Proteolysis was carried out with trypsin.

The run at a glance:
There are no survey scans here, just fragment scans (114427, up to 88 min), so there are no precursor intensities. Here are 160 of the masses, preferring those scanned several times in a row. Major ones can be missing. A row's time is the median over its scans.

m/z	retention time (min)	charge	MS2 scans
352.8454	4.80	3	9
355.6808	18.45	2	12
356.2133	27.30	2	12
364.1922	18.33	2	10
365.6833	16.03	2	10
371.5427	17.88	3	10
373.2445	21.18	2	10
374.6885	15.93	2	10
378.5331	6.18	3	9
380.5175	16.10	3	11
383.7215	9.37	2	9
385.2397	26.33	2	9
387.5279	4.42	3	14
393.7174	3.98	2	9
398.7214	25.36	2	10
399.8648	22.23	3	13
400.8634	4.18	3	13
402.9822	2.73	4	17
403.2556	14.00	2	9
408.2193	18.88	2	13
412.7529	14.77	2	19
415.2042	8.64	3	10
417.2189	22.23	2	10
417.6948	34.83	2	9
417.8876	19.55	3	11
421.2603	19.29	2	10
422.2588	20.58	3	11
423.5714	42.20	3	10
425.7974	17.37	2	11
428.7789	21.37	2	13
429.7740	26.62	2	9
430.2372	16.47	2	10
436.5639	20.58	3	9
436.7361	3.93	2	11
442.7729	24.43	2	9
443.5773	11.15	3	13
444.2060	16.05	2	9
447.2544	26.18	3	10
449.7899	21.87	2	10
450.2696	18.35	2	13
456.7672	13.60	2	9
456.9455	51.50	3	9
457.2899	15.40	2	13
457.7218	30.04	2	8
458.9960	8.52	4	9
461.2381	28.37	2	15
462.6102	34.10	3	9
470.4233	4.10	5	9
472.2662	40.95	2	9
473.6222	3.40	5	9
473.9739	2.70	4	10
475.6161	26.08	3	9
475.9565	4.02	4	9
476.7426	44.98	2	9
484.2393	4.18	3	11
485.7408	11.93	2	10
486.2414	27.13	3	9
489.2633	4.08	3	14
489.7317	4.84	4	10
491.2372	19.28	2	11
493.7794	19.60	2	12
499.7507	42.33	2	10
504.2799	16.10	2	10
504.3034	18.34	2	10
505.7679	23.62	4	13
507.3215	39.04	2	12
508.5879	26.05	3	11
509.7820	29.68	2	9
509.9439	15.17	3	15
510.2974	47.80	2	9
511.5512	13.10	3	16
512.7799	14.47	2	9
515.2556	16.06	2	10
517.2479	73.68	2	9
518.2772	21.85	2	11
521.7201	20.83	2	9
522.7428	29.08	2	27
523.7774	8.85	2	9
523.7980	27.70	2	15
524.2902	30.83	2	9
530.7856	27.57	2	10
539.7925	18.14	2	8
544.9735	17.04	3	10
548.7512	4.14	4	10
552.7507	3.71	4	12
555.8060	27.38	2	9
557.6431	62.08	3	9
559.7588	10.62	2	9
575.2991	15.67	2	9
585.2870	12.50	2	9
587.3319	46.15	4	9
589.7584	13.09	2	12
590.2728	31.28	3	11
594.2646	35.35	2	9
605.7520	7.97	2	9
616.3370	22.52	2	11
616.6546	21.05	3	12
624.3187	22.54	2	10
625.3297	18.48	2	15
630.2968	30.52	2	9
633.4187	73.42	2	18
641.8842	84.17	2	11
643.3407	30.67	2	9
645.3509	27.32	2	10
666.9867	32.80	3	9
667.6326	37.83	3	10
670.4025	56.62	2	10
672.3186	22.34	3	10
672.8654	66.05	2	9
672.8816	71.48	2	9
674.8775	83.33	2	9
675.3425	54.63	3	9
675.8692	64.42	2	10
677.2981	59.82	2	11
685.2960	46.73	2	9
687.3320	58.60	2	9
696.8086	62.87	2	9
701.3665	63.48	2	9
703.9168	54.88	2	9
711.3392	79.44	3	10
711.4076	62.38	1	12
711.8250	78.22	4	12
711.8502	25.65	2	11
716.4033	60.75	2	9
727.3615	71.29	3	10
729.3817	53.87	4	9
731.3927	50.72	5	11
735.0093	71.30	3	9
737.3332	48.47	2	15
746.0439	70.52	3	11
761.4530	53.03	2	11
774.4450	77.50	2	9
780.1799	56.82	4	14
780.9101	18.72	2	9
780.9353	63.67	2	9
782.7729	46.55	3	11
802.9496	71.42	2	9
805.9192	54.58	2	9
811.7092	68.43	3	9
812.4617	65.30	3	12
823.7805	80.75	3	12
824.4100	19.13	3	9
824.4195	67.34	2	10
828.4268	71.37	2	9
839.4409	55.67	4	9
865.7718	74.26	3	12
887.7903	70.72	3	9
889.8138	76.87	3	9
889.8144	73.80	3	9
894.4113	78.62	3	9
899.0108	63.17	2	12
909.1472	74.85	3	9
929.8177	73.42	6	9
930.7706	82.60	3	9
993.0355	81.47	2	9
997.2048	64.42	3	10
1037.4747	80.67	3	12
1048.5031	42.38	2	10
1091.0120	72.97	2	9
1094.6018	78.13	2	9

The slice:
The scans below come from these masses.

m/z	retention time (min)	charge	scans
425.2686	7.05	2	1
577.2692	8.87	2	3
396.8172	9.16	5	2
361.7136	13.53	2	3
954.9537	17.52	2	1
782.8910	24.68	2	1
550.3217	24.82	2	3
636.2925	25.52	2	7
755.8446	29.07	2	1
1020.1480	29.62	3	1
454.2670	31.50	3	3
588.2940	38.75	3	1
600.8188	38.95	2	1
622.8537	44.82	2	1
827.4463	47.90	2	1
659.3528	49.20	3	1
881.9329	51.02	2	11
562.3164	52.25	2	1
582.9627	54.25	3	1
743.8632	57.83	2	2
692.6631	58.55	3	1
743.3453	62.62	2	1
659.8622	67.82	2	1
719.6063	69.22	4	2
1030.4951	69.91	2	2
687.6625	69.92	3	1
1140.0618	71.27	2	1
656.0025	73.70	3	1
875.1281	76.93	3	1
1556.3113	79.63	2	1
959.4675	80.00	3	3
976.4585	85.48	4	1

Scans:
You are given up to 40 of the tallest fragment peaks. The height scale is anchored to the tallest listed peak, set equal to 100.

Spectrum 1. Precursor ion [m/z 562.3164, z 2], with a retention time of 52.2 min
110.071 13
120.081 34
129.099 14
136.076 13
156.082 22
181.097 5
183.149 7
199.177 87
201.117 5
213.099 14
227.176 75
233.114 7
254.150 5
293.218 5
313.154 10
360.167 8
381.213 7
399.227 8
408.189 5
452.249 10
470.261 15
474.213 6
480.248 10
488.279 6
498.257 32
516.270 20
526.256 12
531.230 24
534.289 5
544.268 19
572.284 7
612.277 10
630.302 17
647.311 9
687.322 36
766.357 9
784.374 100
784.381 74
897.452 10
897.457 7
Call: LILPGVGNFGH
Confidence: highly likely
Alternative assignments: -
Ion assignments: 110.07 -> Imm-H | 120.08 -> Imm-F | 213.10 -> y2 | 227.18 -> b2 | 254.15 -> internal PGV | 360.17 -> y3 | 474.21 -> y4 | 531.23 -> y5 | 572.28 -> internal PGVGNF | 630.30 -> y6 | 687.32 -> y7 | 784.37 -> y8 | 897.46 -> y9

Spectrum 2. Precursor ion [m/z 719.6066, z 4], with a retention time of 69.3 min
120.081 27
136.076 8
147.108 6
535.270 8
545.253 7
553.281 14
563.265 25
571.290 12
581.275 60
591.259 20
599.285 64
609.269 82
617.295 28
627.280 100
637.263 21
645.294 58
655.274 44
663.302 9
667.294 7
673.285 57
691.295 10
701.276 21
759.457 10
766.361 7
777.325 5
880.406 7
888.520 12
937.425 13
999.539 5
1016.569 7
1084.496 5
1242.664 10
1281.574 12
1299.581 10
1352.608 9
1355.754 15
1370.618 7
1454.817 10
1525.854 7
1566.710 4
Call: HHQTYVNGFNTAVDQFQELSDLLAK
Confidence: highly likely
Alternative assignments: -
Ion assignments: 120.08 -> Imm-F | 136.08 -> Imm-Y | 591.26 -> b10-NH3++ | 663.30 -> b17+++ | 667.29 -> b5 | 759.46 -> y7 | 766.36 -> b6 | 880.41 -> b7 | 937.43 -> b8 | 999.54 -> y9-NH3 | 1016.57 -> y9 | 1084.50 -> b9 | 1281.57 -> b11-H2O | 1299.58 -> b11 | 1352.61 -> b12-H2O | 1370.62 -> b12 | 1566.71 -> b14-H2O

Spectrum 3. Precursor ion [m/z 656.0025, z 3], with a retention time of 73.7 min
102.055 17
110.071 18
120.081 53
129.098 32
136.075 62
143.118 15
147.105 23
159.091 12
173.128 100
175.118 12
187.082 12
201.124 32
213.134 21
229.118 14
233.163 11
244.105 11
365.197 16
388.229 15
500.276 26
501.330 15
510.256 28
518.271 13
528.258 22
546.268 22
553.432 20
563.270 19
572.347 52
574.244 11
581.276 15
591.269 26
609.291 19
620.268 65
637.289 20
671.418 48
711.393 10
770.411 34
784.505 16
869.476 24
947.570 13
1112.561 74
Call: WDGVNM[+15.9949]DALYLVAIVNR isolated at M+1
Confidence: highly likely
Alternative assignments: W[+15.9949]DGVNMDALYLVAIVNR isolated at M+1 [less likely]
Positional isomers that this scan does not fully resolve.
Ion assignments, taking the likeliest candidate: 136.08 -> Imm-Y | 159.09 -> Imm-W | 175.12 -> y1 | 388.23 -> y3 | 572.35 -> y5 | 671.42 -> y6 | 784.51 -> y7 | 947.57 -> y8

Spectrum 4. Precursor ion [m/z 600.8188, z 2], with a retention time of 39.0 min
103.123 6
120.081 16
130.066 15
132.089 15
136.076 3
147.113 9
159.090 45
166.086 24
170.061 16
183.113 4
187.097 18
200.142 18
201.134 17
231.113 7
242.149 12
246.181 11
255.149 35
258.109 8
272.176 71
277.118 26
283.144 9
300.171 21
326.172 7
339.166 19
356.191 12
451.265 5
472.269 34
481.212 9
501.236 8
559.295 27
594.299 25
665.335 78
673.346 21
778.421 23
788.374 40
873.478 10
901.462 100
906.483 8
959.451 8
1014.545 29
Call: WLLDNSPEVK
Confidence: almost certain
Alternative assignments: -
Ion assignments: 147.11 -> y1 | 159.09 -> Imm-W | 246.18 -> y2 | 272.18 -> a2 | 300.17 -> b2 | 326.17 -> internal PEV | 472.27 -> y4 | 673.35 -> y6 | 788.37 -> y7 | 901.46 -> y8 | 1014.55 -> y9

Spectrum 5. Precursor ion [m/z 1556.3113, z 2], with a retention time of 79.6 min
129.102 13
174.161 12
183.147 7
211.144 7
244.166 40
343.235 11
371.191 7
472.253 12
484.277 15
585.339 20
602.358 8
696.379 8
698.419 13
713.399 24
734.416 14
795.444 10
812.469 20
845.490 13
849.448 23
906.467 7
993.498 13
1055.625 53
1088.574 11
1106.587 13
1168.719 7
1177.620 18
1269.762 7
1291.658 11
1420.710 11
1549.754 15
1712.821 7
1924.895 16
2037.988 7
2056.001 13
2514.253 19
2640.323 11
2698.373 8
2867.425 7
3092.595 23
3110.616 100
Call: AILDAIHDGSLANEEYETLPIFNLQVPK isolated at M+1
Confidence: almost certain
Alternative assignments: -
Ion assignments: 129.10 -> y1-H2O | 211.14 -> internal LP | 244.17 -> y2 | 343.24 -> y3 | 472.25 -> internal PIFN | 484.28 -> b5 | 585.34 -> internal PIFNL | 698.42 -> y6 | 713.40 -> internal PIFNLQ | 734.42 -> b7 | 845.49 -> y7 | 849.45 -> b8 | 906.47 -> b9 | 993.50 -> b10 | 1055.63 -> y9 | 1088.57 -> b11-H2O | 1106.59 -> b11 | 1168.72 -> y10 | 1177.62 -> b12 | 1269.76 -> y11 | 1291.66 -> b13 | 1420.71 -> b14 | 1549.75 -> b15 | 1712.82 -> b16 | 1924.90 -> b18-H2O | 2037.99 -> b19-H2O | 2056.00 -> b19 | 2514.25 -> y22 | 2640.32 -> b24 | 2698.37 -> y24 | 2867.43 -> b26 | 3110.62 -> precursor

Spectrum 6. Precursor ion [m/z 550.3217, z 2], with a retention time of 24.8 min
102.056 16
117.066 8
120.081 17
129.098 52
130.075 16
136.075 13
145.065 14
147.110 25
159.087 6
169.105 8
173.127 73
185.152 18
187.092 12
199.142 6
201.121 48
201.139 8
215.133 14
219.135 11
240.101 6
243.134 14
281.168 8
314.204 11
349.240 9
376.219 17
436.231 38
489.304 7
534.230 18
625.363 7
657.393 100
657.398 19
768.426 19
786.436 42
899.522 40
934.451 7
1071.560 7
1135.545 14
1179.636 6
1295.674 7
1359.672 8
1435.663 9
Call: SLIEPAITGAK
Confidence: almost certain
Alternative assignments: -
Ion assignments: 102.06 -> Imm-E | 173.13 -> a2 | 201.12 -> b2 | 243.13 -> internal IE | 314.20 -> b3 | 376.22 -> y4 | 489.30 -> y5 | 657.39 -> y7 | 768.43 -> y8-H2O | 786.44 -> y8 | 899.52 -> y9

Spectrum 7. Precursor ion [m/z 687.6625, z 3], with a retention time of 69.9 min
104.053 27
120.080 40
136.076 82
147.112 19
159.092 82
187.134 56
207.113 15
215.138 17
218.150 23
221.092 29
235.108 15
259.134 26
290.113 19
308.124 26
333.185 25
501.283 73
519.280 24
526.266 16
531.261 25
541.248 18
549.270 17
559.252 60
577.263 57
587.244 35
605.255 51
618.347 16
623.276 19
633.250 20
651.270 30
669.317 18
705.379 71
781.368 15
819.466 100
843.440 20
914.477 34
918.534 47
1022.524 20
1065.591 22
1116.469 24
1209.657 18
Call: TLEEIDQMWADNIPAWK isolated at M+1
Confidence: more likely than not
Alternative assignments: TLEEIDQ[+0.9840]MWADNIPAWK [less likely]
Either deamidation, or the instrument picked a heavier isotope.
Ion assignments, taking the likeliest candidate: 104.05 -> Imm-M | 147.11 -> y1 | 159.09 -> Imm-W | 215.14 -> b2 | 501.28 -> y4 | 843.44 -> y7 | 914.48 -> y8

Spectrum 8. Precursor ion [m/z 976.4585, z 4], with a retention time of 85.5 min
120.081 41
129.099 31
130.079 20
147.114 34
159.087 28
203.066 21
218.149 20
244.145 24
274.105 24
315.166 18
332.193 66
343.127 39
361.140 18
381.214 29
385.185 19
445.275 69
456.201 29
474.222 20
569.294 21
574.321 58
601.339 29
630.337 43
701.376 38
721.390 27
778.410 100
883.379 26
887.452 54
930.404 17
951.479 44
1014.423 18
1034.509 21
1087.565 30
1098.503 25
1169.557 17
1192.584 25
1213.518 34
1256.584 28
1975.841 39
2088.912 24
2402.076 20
Call: APEGELGDNMQAAFDEGKDLMVTIISAM[+15.9949]GEEAAISFK isolated at M+1
Confidence: highly likely
Alternative assignments: -
Ion assignments: 120.08 -> Imm-F | 147.11 -> y1 | 315.17 -> internal EGK | 381.21 -> y3 | 883.38 -> b9 | 951.48 -> y9 | 1014.42 -> b10 | 1169.56 -> y11 | 1192.58 -> y12-CH4SO | 1213.52 -> b12 | 1256.58 -> y12 | 1975.84 -> b19 | 2088.91 -> b20 | 2402.08 -> b23-H2O

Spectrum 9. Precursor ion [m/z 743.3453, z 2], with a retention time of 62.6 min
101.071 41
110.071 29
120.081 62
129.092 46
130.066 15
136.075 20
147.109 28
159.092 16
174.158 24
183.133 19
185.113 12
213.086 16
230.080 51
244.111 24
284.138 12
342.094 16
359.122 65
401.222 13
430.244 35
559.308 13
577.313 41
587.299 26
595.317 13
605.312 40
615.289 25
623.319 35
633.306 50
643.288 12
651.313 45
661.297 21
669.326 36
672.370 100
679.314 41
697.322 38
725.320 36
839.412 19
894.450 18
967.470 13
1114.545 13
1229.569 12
Call: GAQDFQFDFPWK
Confidence: almost certain
Alternative assignments: -
Ion assignments: 101.07 -> a2 | 120.08 -> Imm-F | 159.09 -> Imm-W | 430.24 -> y3 | 559.31 -> y4-H2O | 577.31 -> y4 | 615.29 -> y9++ | 679.31 -> y10++ | 839.41 -> y6 | 967.47 -> y7 | 1114.55 -> y8 | 1229.57 -> y9

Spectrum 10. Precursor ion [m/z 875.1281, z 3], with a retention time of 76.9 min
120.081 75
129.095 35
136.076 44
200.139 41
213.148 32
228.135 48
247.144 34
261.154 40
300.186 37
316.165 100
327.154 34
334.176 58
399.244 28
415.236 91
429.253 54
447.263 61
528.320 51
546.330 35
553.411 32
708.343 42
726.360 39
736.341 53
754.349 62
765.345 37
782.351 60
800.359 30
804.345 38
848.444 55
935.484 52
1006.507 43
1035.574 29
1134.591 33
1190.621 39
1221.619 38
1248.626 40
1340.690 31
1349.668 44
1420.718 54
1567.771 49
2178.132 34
Call: QNTVIADVLVFATNQASPYHIYR isolated at M+3
Confidence: highly likely
Alternative assignments: -
Ion assignments: 120.08 -> Imm-F | 136.08 -> Imm-Y | 316.17 -> a3 | 848.44 -> y6 | 935.48 -> y7 | 1006.51 -> y8 | 1035.57 -> b10-H2O | 1134.59 -> y9 | 1248.63 -> y10 | 1349.67 -> y11 | 1420.72 -> y12 | 1567.77 -> y13 | 2178.13 -> y19

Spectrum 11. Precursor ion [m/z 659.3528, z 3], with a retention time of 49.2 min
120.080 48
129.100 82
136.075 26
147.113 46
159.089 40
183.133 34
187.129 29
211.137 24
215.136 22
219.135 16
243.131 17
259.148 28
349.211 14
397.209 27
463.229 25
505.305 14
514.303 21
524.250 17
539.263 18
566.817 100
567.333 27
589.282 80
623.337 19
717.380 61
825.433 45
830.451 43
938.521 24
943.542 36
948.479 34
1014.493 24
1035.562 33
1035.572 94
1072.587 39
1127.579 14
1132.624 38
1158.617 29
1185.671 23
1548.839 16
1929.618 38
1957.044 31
Call: QALNN[+0.9840]FTLELIKPSEEK isolated at M+1
Confidence: about even
Alternative assignments: QALN[+0.9840]NFTLELIKPSEEK isolated at M+1 [less likely]; Q[+0.9840]ALNNFTLELIKPSEEK isolated at M+1 [less likely]
Ion assignments, taking the likeliest candidate: 120.08 -> Imm-F | 147.11 -> y1 | 524.25 -> b5-H2O | 589.28 -> y5 | 717.38 -> y6 | 830.45 -> y7 | 943.54 -> y8 | 1014.49 -> b9-H2O | 1072.59 -> y9 | 1127.58 -> b10-H2O | 1185.67 -> y10 | 1548.84 -> y13

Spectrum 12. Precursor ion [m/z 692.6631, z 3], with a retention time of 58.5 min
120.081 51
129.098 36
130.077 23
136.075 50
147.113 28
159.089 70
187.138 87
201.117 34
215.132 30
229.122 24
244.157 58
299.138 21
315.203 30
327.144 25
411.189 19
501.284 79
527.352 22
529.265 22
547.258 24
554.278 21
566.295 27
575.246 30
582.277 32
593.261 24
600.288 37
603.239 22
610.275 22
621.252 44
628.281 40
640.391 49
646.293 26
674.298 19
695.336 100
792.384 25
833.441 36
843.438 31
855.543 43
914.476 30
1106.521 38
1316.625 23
Call: TLEEIDQM[+15.9949]WADNIPAWK
Confidence: highly likely
Alternative assignments: -
Ion assignments: 147.11 -> y1 | 501.28 -> y4 | 843.44 -> y7 | 914.48 -> y8
Apparently also in the isolation window: DLTHVEPPTDIDVILVAPK, charge 3, m/z 691.38; its peaks: 315.20 -> y3 | 527.35 -> y5 | 566.30 -> b5 | 695.34 -> b6 | 792.38 -> b7

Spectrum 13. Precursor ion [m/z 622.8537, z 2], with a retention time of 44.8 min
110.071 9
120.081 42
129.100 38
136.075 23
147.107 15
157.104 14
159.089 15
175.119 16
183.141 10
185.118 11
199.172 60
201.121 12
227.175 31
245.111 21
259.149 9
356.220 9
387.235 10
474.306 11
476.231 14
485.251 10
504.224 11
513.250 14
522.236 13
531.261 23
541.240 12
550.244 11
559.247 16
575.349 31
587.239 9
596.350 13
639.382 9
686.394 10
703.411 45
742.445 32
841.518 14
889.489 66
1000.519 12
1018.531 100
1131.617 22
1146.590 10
Call: ILEWQTSLVR
Confidence: almost certain
Alternative assignments: -
Ion assignments: 175.12 -> y1 | 227.18 -> b2 | 356.22 -> b3 | 474.31 -> y4 | 575.35 -> y5 | 703.41 -> y6 | 889.49 -> y7 | 1000.52 -> y8-H2O | 1018.53 -> y8 | 1131.62 -> y9

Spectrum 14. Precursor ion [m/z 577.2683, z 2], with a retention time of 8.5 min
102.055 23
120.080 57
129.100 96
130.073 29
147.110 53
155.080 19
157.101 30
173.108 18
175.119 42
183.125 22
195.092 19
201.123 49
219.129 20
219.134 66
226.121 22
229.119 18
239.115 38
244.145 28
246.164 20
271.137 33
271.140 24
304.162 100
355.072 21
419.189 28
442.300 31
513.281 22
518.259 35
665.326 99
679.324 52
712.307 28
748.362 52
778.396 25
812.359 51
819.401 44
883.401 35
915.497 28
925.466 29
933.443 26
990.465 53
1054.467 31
Call: VGNAM[+15.9949]FVDER
Confidence: almost certain
Alternative assignments: -
Ion assignments: 102.06 -> Imm-E | 120.08 -> Imm-F | 175.12 -> y1 | 271.14 -> b3 | 304.16 -> y2 | 419.19 -> y3 | 518.26 -> y4 | 665.33 -> y5 | 748.36 -> y6-CH4SO | 812.36 -> y6 | 819.40 -> y7-CH4SO | 883.40 -> y7 | 933.44 -> y8-CH4SO | 990.47 -> y9-CH4SO | 1054.47 -> y9

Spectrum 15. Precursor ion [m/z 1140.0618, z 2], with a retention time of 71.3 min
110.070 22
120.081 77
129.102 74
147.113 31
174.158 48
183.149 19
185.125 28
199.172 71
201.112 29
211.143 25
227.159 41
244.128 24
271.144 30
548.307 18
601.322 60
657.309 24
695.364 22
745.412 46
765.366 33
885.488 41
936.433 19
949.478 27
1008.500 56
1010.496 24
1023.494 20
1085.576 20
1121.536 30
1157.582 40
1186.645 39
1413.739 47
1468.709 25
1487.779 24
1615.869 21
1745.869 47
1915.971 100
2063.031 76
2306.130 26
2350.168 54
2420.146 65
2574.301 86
Call: DTFGIEEGLMTTVHSITATQK
Confidence: highly likely
Alternative assignments: -
Ion assignments: 110.07 -> Imm-H | 120.08 -> Imm-F | 129.10 -> y1-H2O | 147.11 -> y1 | 548.31 -> y5 | 885.49 -> y8 | 949.48 -> y18-H2O++ | 1023.49 -> y19-NH3++ | 1085.58 -> y10 | 1186.65 -> y11 | 1413.74 -> y13-NH3 | 1487.78 -> y14 | 1745.87 -> y16 | 1915.97 -> y18 | 2063.03 -> y19

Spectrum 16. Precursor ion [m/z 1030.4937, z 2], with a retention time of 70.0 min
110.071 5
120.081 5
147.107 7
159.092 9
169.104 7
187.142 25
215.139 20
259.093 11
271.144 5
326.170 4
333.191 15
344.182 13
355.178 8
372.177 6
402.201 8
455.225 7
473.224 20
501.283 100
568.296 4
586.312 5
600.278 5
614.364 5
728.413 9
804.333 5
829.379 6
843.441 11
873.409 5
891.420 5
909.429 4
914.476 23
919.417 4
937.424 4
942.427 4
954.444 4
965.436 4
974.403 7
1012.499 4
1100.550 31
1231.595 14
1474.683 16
Compared with scan 12, the neutral mass is about 15.99 Da lighter. Shared peaks include that scan's y4, y7 and y8.
Call: TLEEIDQMWADNIPAWK
Confidence: almost certain
Alternative assignments: -
Ion assignments: 159.09 -> Imm-W | 187.14 -> a2 | 215.14 -> b2 | 259.09 -> internal EE | 326.17 -> b3-H2O | 333.19 -> y2 | 344.18 -> b3 | 355.18 -> internal PAW | 372.18 -> internal LEE | 473.22 -> b4 | 501.28 -> y4 | 568.30 -> b5-H2O | 586.31 -> b5 | 614.36 -> y5 | 728.41 -> y6 | 843.44 -> y7 | 914.48 -> y8 | 942.43 -> b8-H2O | 1100.55 -> y9 | 1231.60 -> y10 | 1474.68 -> y12

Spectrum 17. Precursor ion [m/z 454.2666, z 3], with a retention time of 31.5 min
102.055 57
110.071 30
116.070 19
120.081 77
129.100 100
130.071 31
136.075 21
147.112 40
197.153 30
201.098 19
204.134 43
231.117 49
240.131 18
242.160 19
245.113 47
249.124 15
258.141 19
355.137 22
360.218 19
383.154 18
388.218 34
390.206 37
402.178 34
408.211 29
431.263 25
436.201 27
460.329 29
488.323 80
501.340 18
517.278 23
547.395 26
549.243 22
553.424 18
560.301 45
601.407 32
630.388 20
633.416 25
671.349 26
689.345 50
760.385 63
Call: KIFVLAEENLGK
Confidence: almost certain
Alternative assignments: -
Ion assignments: 102.06 -> Imm-E | 120.08 -> Imm-F | 147.11 -> y1 | 204.13 -> y2 | 431.26 -> y4 | 460.33 -> a4 | 488.32 -> b4 | 560.30 -> y5 | 601.41 -> b5 | 689.35 -> y6 | 760.39 -> y7

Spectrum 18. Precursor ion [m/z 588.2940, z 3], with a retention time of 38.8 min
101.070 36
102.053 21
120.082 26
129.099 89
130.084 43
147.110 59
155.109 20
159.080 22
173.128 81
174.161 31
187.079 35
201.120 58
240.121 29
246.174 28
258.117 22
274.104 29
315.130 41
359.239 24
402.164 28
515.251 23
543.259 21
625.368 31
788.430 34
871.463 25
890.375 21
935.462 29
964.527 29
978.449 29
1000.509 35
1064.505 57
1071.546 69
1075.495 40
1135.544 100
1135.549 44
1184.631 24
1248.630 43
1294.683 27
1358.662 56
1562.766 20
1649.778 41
Call: LSGEQLAEM[+15.9949]YHELVK
Confidence: almost certain
Alternative assignments: -
Ion assignments: 101.07 -> Imm-Q | 102.05 -> Imm-E | 130.08 -> y1-NH3 | 147.11 -> y1 | 173.13 -> a2 | 201.12 -> b2 | 274.10 -> internal SGE | 315.13 -> internal GEQ | 402.16 -> internal SGEQ | 515.25 -> b5 | 543.26 -> internal YHEL | 625.37 -> y5 | 788.43 -> y6 | 871.46 -> y7-CH4SO | 935.46 -> y7 | 1000.51 -> y8-CH4SO | 1064.51 -> y8 | 1071.55 -> y9-CH4SO | 1135.54 -> y9 | 1184.63 -> y10-CH4SO | 1248.63 -> y10 | 1358.66 -> y11-H2O | 1562.77 -> y13 | 1649.78 -> y14

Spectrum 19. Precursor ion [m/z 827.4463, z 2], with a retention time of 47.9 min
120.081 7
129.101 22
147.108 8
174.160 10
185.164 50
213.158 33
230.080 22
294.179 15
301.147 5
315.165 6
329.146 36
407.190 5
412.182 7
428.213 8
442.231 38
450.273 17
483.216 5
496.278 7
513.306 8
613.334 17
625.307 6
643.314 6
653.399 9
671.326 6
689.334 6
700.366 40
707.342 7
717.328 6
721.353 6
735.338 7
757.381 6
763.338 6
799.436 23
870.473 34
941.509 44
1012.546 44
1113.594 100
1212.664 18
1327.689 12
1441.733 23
Call: IVNDVTAAAVSYGVFK
Confidence: almost certain
Alternative assignments: -
Ion assignments: 120.08 -> Imm-F | 129.10 -> y1-H2O | 185.16 -> a2 | 213.16 -> b2 | 294.18 -> y2 | 315.17 -> internal TAAA | 329.15 -> internal VND | 407.19 -> internal VSYG | 428.21 -> internal VNDV | 442.23 -> b4 | 450.27 -> y4 | 613.33 -> y5 | 700.37 -> y6 | 799.44 -> y7 | 870.47 -> y8 | 941.51 -> y9 | 1012.55 -> y10 | 1113.59 -> y11 | 1212.66 -> y12 | 1327.69 -> y13 | 1441.73 -> y14

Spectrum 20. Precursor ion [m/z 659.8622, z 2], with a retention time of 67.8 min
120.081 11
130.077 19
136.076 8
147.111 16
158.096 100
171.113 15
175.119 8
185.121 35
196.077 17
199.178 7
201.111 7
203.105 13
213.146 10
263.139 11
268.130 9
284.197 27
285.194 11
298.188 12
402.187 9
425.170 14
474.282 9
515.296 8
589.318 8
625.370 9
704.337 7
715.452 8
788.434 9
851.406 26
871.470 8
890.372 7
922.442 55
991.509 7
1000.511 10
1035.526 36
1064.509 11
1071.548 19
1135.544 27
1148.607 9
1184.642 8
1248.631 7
Call: VAIIAFDDWIR
Confidence: almost certain
Alternative assignments: -
Ion assignments: 120.08 -> Imm-F | 171.11 -> b2 | 175.12 -> y1 | 284.20 -> b3 | 474.28 -> y3 | 704.34 -> y5 | 851.41 -> y6 | 922.44 -> y7 | 1035.53 -> y8 | 1148.61 -> y9

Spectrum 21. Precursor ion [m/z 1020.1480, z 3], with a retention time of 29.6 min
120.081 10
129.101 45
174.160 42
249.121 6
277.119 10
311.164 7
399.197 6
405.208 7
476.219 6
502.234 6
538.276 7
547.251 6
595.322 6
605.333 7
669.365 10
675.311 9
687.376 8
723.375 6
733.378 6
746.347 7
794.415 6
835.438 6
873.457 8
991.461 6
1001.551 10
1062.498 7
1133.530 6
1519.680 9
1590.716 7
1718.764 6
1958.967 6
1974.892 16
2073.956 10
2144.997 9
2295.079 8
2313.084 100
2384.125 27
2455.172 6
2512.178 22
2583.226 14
Call: FEAGAAGAAPAAVGGAAGAAGEEAAAEEKEEEAK
Confidence: almost certain
Alternative assignments: -
Ion assignments: 120.08 -> Imm-F | 129.10 -> y1-H2O | 249.12 -> a2 | 277.12 -> b2 | 476.22 -> b5 | 547.25 -> b6 | 675.31 -> b8 | 733.38 -> y6 | 746.35 -> b9 | 991.46 -> y8 | 1062.50 -> y9 | 1133.53 -> y10 | 1519.68 -> y14 | 1590.72 -> y15 | 1718.76 -> y17 | 1974.89 -> y21 | 2073.96 -> y22 | 2145.00 -> y23 | 2295.08 -> y25-H2O | 2313.08 -> y25 | 2384.13 -> y26 | 2455.17 -> y27 | 2512.18 -> y28

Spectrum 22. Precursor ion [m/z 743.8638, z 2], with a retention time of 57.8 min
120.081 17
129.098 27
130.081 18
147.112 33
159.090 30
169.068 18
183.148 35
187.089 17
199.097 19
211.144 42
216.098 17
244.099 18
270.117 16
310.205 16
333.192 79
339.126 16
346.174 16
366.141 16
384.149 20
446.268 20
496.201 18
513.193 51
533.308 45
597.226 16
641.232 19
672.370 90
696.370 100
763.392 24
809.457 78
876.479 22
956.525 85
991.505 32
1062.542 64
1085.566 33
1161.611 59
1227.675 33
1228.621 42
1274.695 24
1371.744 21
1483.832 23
Call: EGTNEFIYSIWK
Confidence: almost certain
Alternative assignments: -
Ion assignments: 120.08 -> Imm-F | 147.11 -> y1 | 159.09 -> Imm-W | 216.10 -> internal TN | 333.19 -> y2 | 384.15 -> b4-H2O | 513.19 -> b5-H2O | 533.31 -> y4 | 696.37 -> y5 | 809.46 -> y6 | 956.53 -> y7 | 1085.57 -> y8
Apparently also in the isolation window: IPIVADLSSDVLSR, charge 2, m/z 742.92; its peaks: 211.14 -> b2 | 763.39 -> y7 | 876.48 -> y8 | 991.51 -> y9 | 1062.54 -> y10 | 1161.61 -> y11 | 1274.70 -> y12 | 1371.74 -> y13

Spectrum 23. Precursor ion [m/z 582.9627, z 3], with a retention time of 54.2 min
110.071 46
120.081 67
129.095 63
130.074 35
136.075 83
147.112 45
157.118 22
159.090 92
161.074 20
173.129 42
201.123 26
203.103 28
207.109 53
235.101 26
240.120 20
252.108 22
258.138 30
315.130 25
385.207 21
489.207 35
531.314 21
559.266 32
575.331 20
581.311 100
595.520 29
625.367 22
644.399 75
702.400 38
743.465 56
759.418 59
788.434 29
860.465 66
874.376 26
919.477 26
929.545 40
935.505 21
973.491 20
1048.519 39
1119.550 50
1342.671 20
Relative to scan 18, the neutral mass is about 15.99 Da lighter. Shared peaks include that scan's b2, y1, y5 and y6. Shifted by that mass: that scan's y7 to 919.48, y8 to 1048.52, y9 to 1119.55.
Call: LSGEQLAEMYHELVK
Confidence: almost certain
Alternative assignments: -
Ion assignments: 110.07 -> Imm-H | 136.08 -> Imm-Y | 147.11 -> y1 | 173.13 -> a2 | 201.12 -> b2 | 315.13 -> internal GEQ | 625.37 -> y5 | 788.43 -> y6 | 919.48 -> y7 | 1048.52 -> y8 | 1119.55 -> y9 | 1342.67 -> y11-H2O

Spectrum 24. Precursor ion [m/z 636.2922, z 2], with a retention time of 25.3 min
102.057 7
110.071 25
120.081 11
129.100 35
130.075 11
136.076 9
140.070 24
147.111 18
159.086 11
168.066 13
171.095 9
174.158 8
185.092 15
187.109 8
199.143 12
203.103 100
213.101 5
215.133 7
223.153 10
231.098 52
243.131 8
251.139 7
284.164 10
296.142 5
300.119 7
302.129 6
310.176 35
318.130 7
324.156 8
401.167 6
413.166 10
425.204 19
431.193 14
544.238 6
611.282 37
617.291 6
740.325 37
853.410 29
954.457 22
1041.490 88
Call: TESTLEWDYK
Confidence: almost certain
Alternative assignments: -
Ion assignments: 136.08 -> Imm-Y | 147.11 -> y1 | 203.10 -> a2 | 231.10 -> b2 | 300.12 -> b3-H2O | 310.18 -> y2 | 318.13 -> b3 | 401.17 -> b4-H2O | 425.20 -> y3 | 544.24 -> internal LEWD | 611.28 -> y4 | 740.33 -> y5 | 853.41 -> y6 | 954.46 -> y7 | 1041.49 -> y8

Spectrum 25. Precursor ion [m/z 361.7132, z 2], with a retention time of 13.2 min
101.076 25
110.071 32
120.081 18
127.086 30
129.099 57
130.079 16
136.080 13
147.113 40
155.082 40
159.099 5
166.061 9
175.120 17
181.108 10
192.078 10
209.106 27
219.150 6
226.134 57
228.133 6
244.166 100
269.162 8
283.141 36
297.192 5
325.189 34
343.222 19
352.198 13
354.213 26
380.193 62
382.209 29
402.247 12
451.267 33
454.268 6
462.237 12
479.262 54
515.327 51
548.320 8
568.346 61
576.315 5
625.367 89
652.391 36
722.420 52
Call: [+26.0157]-AGGPAVPK
Confidence: more likely than not
Alternative assignments: PPGQVPK [less likely]
The evidence is split between these peptides.
Ion assignments, taking the likeliest candidate: 127.09 -> a2 | 147.11 -> y1 | 155.08 -> b2 | 244.17 -> y2 | 283.14 -> internal GGPA | 325.19 -> internal GPAV | 352.20 -> a5 | 380.19 -> b5 | 451.27 -> a6 | 479.26 -> b6 | 548.32 -> a7 | 568.35 -> y6 | 576.32 -> b7 | 625.37 -> y7 | 722.42 -> precursor

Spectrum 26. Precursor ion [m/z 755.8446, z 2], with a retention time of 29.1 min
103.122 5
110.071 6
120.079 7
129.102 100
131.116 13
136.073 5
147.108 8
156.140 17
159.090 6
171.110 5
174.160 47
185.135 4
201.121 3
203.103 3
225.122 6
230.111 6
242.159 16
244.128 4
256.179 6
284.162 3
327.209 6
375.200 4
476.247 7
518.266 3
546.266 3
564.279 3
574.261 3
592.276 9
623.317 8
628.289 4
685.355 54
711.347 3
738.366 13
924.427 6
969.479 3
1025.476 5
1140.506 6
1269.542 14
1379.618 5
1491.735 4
Call: LQEDTWDFTNNK
Confidence: almost certain
Alternative assignments: -
Ion assignments: 120.08 -> Imm-F | 129.10 -> y1-H2O | 159.09 -> Imm-W | 225.12 -> b2-NH3 | 244.13 -> y2-NH3 | 375.20 -> y3 | 476.25 -> y4 | 623.32 -> y5 | 924.43 -> y7 | 1025.48 -> y8 | 1140.51 -> y9 | 1269.54 -> y10

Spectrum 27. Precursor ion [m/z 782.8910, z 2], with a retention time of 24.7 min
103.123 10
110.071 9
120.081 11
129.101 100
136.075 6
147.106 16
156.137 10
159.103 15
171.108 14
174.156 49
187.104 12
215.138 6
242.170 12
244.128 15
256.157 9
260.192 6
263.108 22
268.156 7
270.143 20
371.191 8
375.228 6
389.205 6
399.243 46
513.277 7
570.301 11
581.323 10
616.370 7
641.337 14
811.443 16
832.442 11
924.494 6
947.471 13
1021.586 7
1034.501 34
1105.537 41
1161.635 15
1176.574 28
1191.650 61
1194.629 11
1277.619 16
Call: SSLTAASDSELQDIK
Confidence: almost certain
Alternative assignments: -
Ion assignments: 129.10 -> y1-H2O | 244.13 -> internal TAA | 270.14 -> b3-H2O | 371.19 -> b4-H2O | 375.23 -> y3 | 389.21 -> b4 | 616.37 -> y5 | 832.44 -> y7 | 947.47 -> y8 | 1034.50 -> y9 | 1105.54 -> y10 | 1176.57 -> y11 | 1277.62 -> y12

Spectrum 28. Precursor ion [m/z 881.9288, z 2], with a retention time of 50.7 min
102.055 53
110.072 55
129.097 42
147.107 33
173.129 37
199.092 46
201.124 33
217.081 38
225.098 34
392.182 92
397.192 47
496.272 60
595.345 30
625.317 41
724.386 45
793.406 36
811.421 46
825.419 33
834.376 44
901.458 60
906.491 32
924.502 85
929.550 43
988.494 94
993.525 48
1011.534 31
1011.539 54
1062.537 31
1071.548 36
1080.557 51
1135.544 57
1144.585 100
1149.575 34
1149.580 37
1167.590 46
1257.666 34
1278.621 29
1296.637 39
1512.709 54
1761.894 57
Call: LSGEQLAEM[+15.9949]YHELVK
Confidence: less likely
Alternative assignments: -
Ion assignments: 102.06 -> Imm-E | 110.07 -> Imm-H | 173.13 -> a2 | 201.12 -> b2 | 1071.55 -> y9-CH4SO | 1135.54 -> y9

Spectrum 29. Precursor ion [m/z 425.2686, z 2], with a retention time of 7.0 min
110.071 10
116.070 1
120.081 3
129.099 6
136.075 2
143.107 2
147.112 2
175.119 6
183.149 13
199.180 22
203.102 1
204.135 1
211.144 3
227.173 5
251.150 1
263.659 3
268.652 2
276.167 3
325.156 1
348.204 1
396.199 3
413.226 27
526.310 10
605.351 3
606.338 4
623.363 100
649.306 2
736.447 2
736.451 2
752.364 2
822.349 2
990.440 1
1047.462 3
Call: ILPIHTR
Confidence: almost certain
Alternative assignments: -
Ion assignments: 110.07 -> Imm-H | 175.12 -> y1 | 183.15 -> internal LP-CO | 199.18 -> a2 | 211.14 -> internal LP | 227.17 -> b2 | 251.15 -> internal IH | 263.66 -> y4++ | 276.17 -> y2 | 348.20 -> internal PIH | 396.20 -> y3-NH3 | 413.23 -> y3 | 526.31 -> y4 | 605.35 -> y5-H2O | 606.34 -> y5-NH3 | 623.36 -> y5 | 736.45 -> y6

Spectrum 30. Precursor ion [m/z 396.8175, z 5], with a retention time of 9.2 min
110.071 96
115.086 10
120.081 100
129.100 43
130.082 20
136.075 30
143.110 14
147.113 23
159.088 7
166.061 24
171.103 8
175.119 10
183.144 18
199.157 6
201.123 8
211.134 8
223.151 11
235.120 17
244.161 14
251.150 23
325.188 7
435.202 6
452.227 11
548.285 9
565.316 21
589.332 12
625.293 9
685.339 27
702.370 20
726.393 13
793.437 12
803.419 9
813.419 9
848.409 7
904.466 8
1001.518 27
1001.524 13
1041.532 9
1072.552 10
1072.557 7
Call: VIHPINPHAPTTHLNYR
Confidence: almost certain
Alternative assignments: -
Ion assignments: 110.07 -> Imm-H | 136.08 -> Imm-Y | 175.12 -> y1 | 235.12 -> internal HP | 251.15 -> internal IH | 325.19 -> internal PIN | 435.20 -> y3-NH3 | 452.23 -> y3 | 548.29 -> y4-NH3 | 565.32 -> y4 | 589.33 -> b11++ | 685.34 -> y5-NH3 | 702.37 -> y5 | 803.42 -> y6 | 904.47 -> y7 | 1001.52 -> y8 | 1072.55 -> y9

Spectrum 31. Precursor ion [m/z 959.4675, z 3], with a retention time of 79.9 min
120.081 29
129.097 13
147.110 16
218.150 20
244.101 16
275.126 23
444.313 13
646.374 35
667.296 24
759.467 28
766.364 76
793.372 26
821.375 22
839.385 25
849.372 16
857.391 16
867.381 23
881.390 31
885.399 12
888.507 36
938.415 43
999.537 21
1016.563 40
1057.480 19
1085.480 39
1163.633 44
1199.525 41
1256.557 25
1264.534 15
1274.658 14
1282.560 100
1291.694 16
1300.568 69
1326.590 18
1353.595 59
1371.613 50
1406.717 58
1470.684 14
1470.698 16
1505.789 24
Against scan 2, the neutral mass is about 0.98 Da heavier. The peaks in common include scan 2's b5, b6, y7 and y9. Moved by the same mass: scan 2's b7 to 881.39, b8 to 938.42, b9 to 1085.48, b11 to 1300.57, b12 to 1371.61.
Call: HHQTYVN[+0.9840]GFNTAVDQFQELSDLLAK
Confidence: almost certain
Alternative assignments: -
Ion assignments: 120.08 -> Imm-F | 218.15 -> y2 | 275.13 -> b2 | 444.31 -> y4 | 646.37 -> y6 | 667.30 -> b5 | 759.47 -> y7 | 766.36 -> b6 | 857.39 -> b15++ | 881.39 -> b7 | 888.51 -> y8 | 938.42 -> b8 | 999.54 -> y9-NH3 | 1016.56 -> y9 | 1057.48 -> a9 | 1085.48 -> b9 | 1163.63 -> y10 | 1199.53 -> b10 | 1274.66 -> y11-NH3 | 1282.56 -> b11-H2O | 1291.69 -> y11 | 1300.57 -> b11 | 1353.60 -> b12-H2O | 1371.61 -> b12 | 1406.72 -> y12 | 1470.68 -> b13 | 1505.79 -> y13

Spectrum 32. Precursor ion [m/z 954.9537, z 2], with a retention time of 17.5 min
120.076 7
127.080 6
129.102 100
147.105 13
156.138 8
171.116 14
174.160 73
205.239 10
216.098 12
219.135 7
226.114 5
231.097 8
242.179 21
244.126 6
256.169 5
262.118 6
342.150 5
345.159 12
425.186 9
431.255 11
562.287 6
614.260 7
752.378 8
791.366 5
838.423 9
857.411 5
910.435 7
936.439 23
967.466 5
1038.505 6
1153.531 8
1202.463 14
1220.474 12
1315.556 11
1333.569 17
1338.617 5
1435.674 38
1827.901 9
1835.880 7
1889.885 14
Call: ITSGNPGQDAEYLSAQEK isolated at M+1
Confidence: highly likely
Alternative assignments: -
Ion assignments: 129.10 -> y1-H2O | 562.29 -> y5 | 838.42 -> y7 | 967.47 -> y8 | 1038.51 -> y9 | 1153.53 -> y10 | 1338.62 -> y12 | 1435.67 -> y13

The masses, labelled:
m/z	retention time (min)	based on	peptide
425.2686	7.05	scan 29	ILPIHTR
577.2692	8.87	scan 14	VGNAM[+15.9949]FVDER
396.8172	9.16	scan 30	VIHPINPHAPTTHLNYR
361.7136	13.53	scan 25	[+26.0157]-AGGPAVPK (uncertain)
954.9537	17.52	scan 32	ITSGNPGQDAEYLSAQEK isolated at M+1
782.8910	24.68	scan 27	SSLTAASDSELQDIK
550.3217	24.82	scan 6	SLIEPAITGAK
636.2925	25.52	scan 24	TESTLEWDYK
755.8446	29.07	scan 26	LQEDTWDFTNNK
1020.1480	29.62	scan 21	FEAGAAGAAPAAVGGAAGAAGEEAAAEEKEEEAK
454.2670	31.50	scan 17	KIFVLAEENLGK
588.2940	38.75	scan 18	LSGEQLAEM[+15.9949]YHELVK
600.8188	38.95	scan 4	WLLDNSPEVK
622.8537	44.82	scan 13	ILEWQTSLVR
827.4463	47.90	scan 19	IVNDVTAAAVSYGVFK
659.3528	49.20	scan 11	QALNN[+0.9840]FTLELIKPSEEK isolated at M+1 (uncertain)
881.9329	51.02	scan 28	LSGEQLAEM[+15.9949]YHELVK (only a guess)
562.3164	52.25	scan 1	LILPGVGNFGH
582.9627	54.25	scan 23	LSGEQLAEMYHELVK
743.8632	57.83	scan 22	EGTNEFIYSIWK
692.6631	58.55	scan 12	TLEEIDQM[+15.9949]WADNIPAWK
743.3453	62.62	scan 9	GAQDFQFDFPWK
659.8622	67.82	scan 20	VAIIAFDDWIR
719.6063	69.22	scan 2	HHQTYVNGFNTAVDQFQELSDLLAK
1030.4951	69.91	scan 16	TLEEIDQMWADNIPAWK
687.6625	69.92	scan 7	TLEEIDQMWADNIPAWK isolated at M+1 (uncertain)
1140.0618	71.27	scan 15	DTFGIEEGLMTTVHSITATQK
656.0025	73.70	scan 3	WDGVNM[+15.9949]DALYLVAIVNR isolated at M+1 (site uncertain)
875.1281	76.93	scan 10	QNTVIADVLVFATNQASPYHIYR isolated at M+3
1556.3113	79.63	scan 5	AILDAIHDGSLANEEYETLPIFNLQVPK isolated at M+1
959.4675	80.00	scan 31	HHQTYVN[+0.9840]GFNTAVDQFQELSDLLAK
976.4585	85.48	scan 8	APEGELGDNMQAAFDEGKDLMVTIISAM[+15.9949]GEEAAISFK isolated at M+1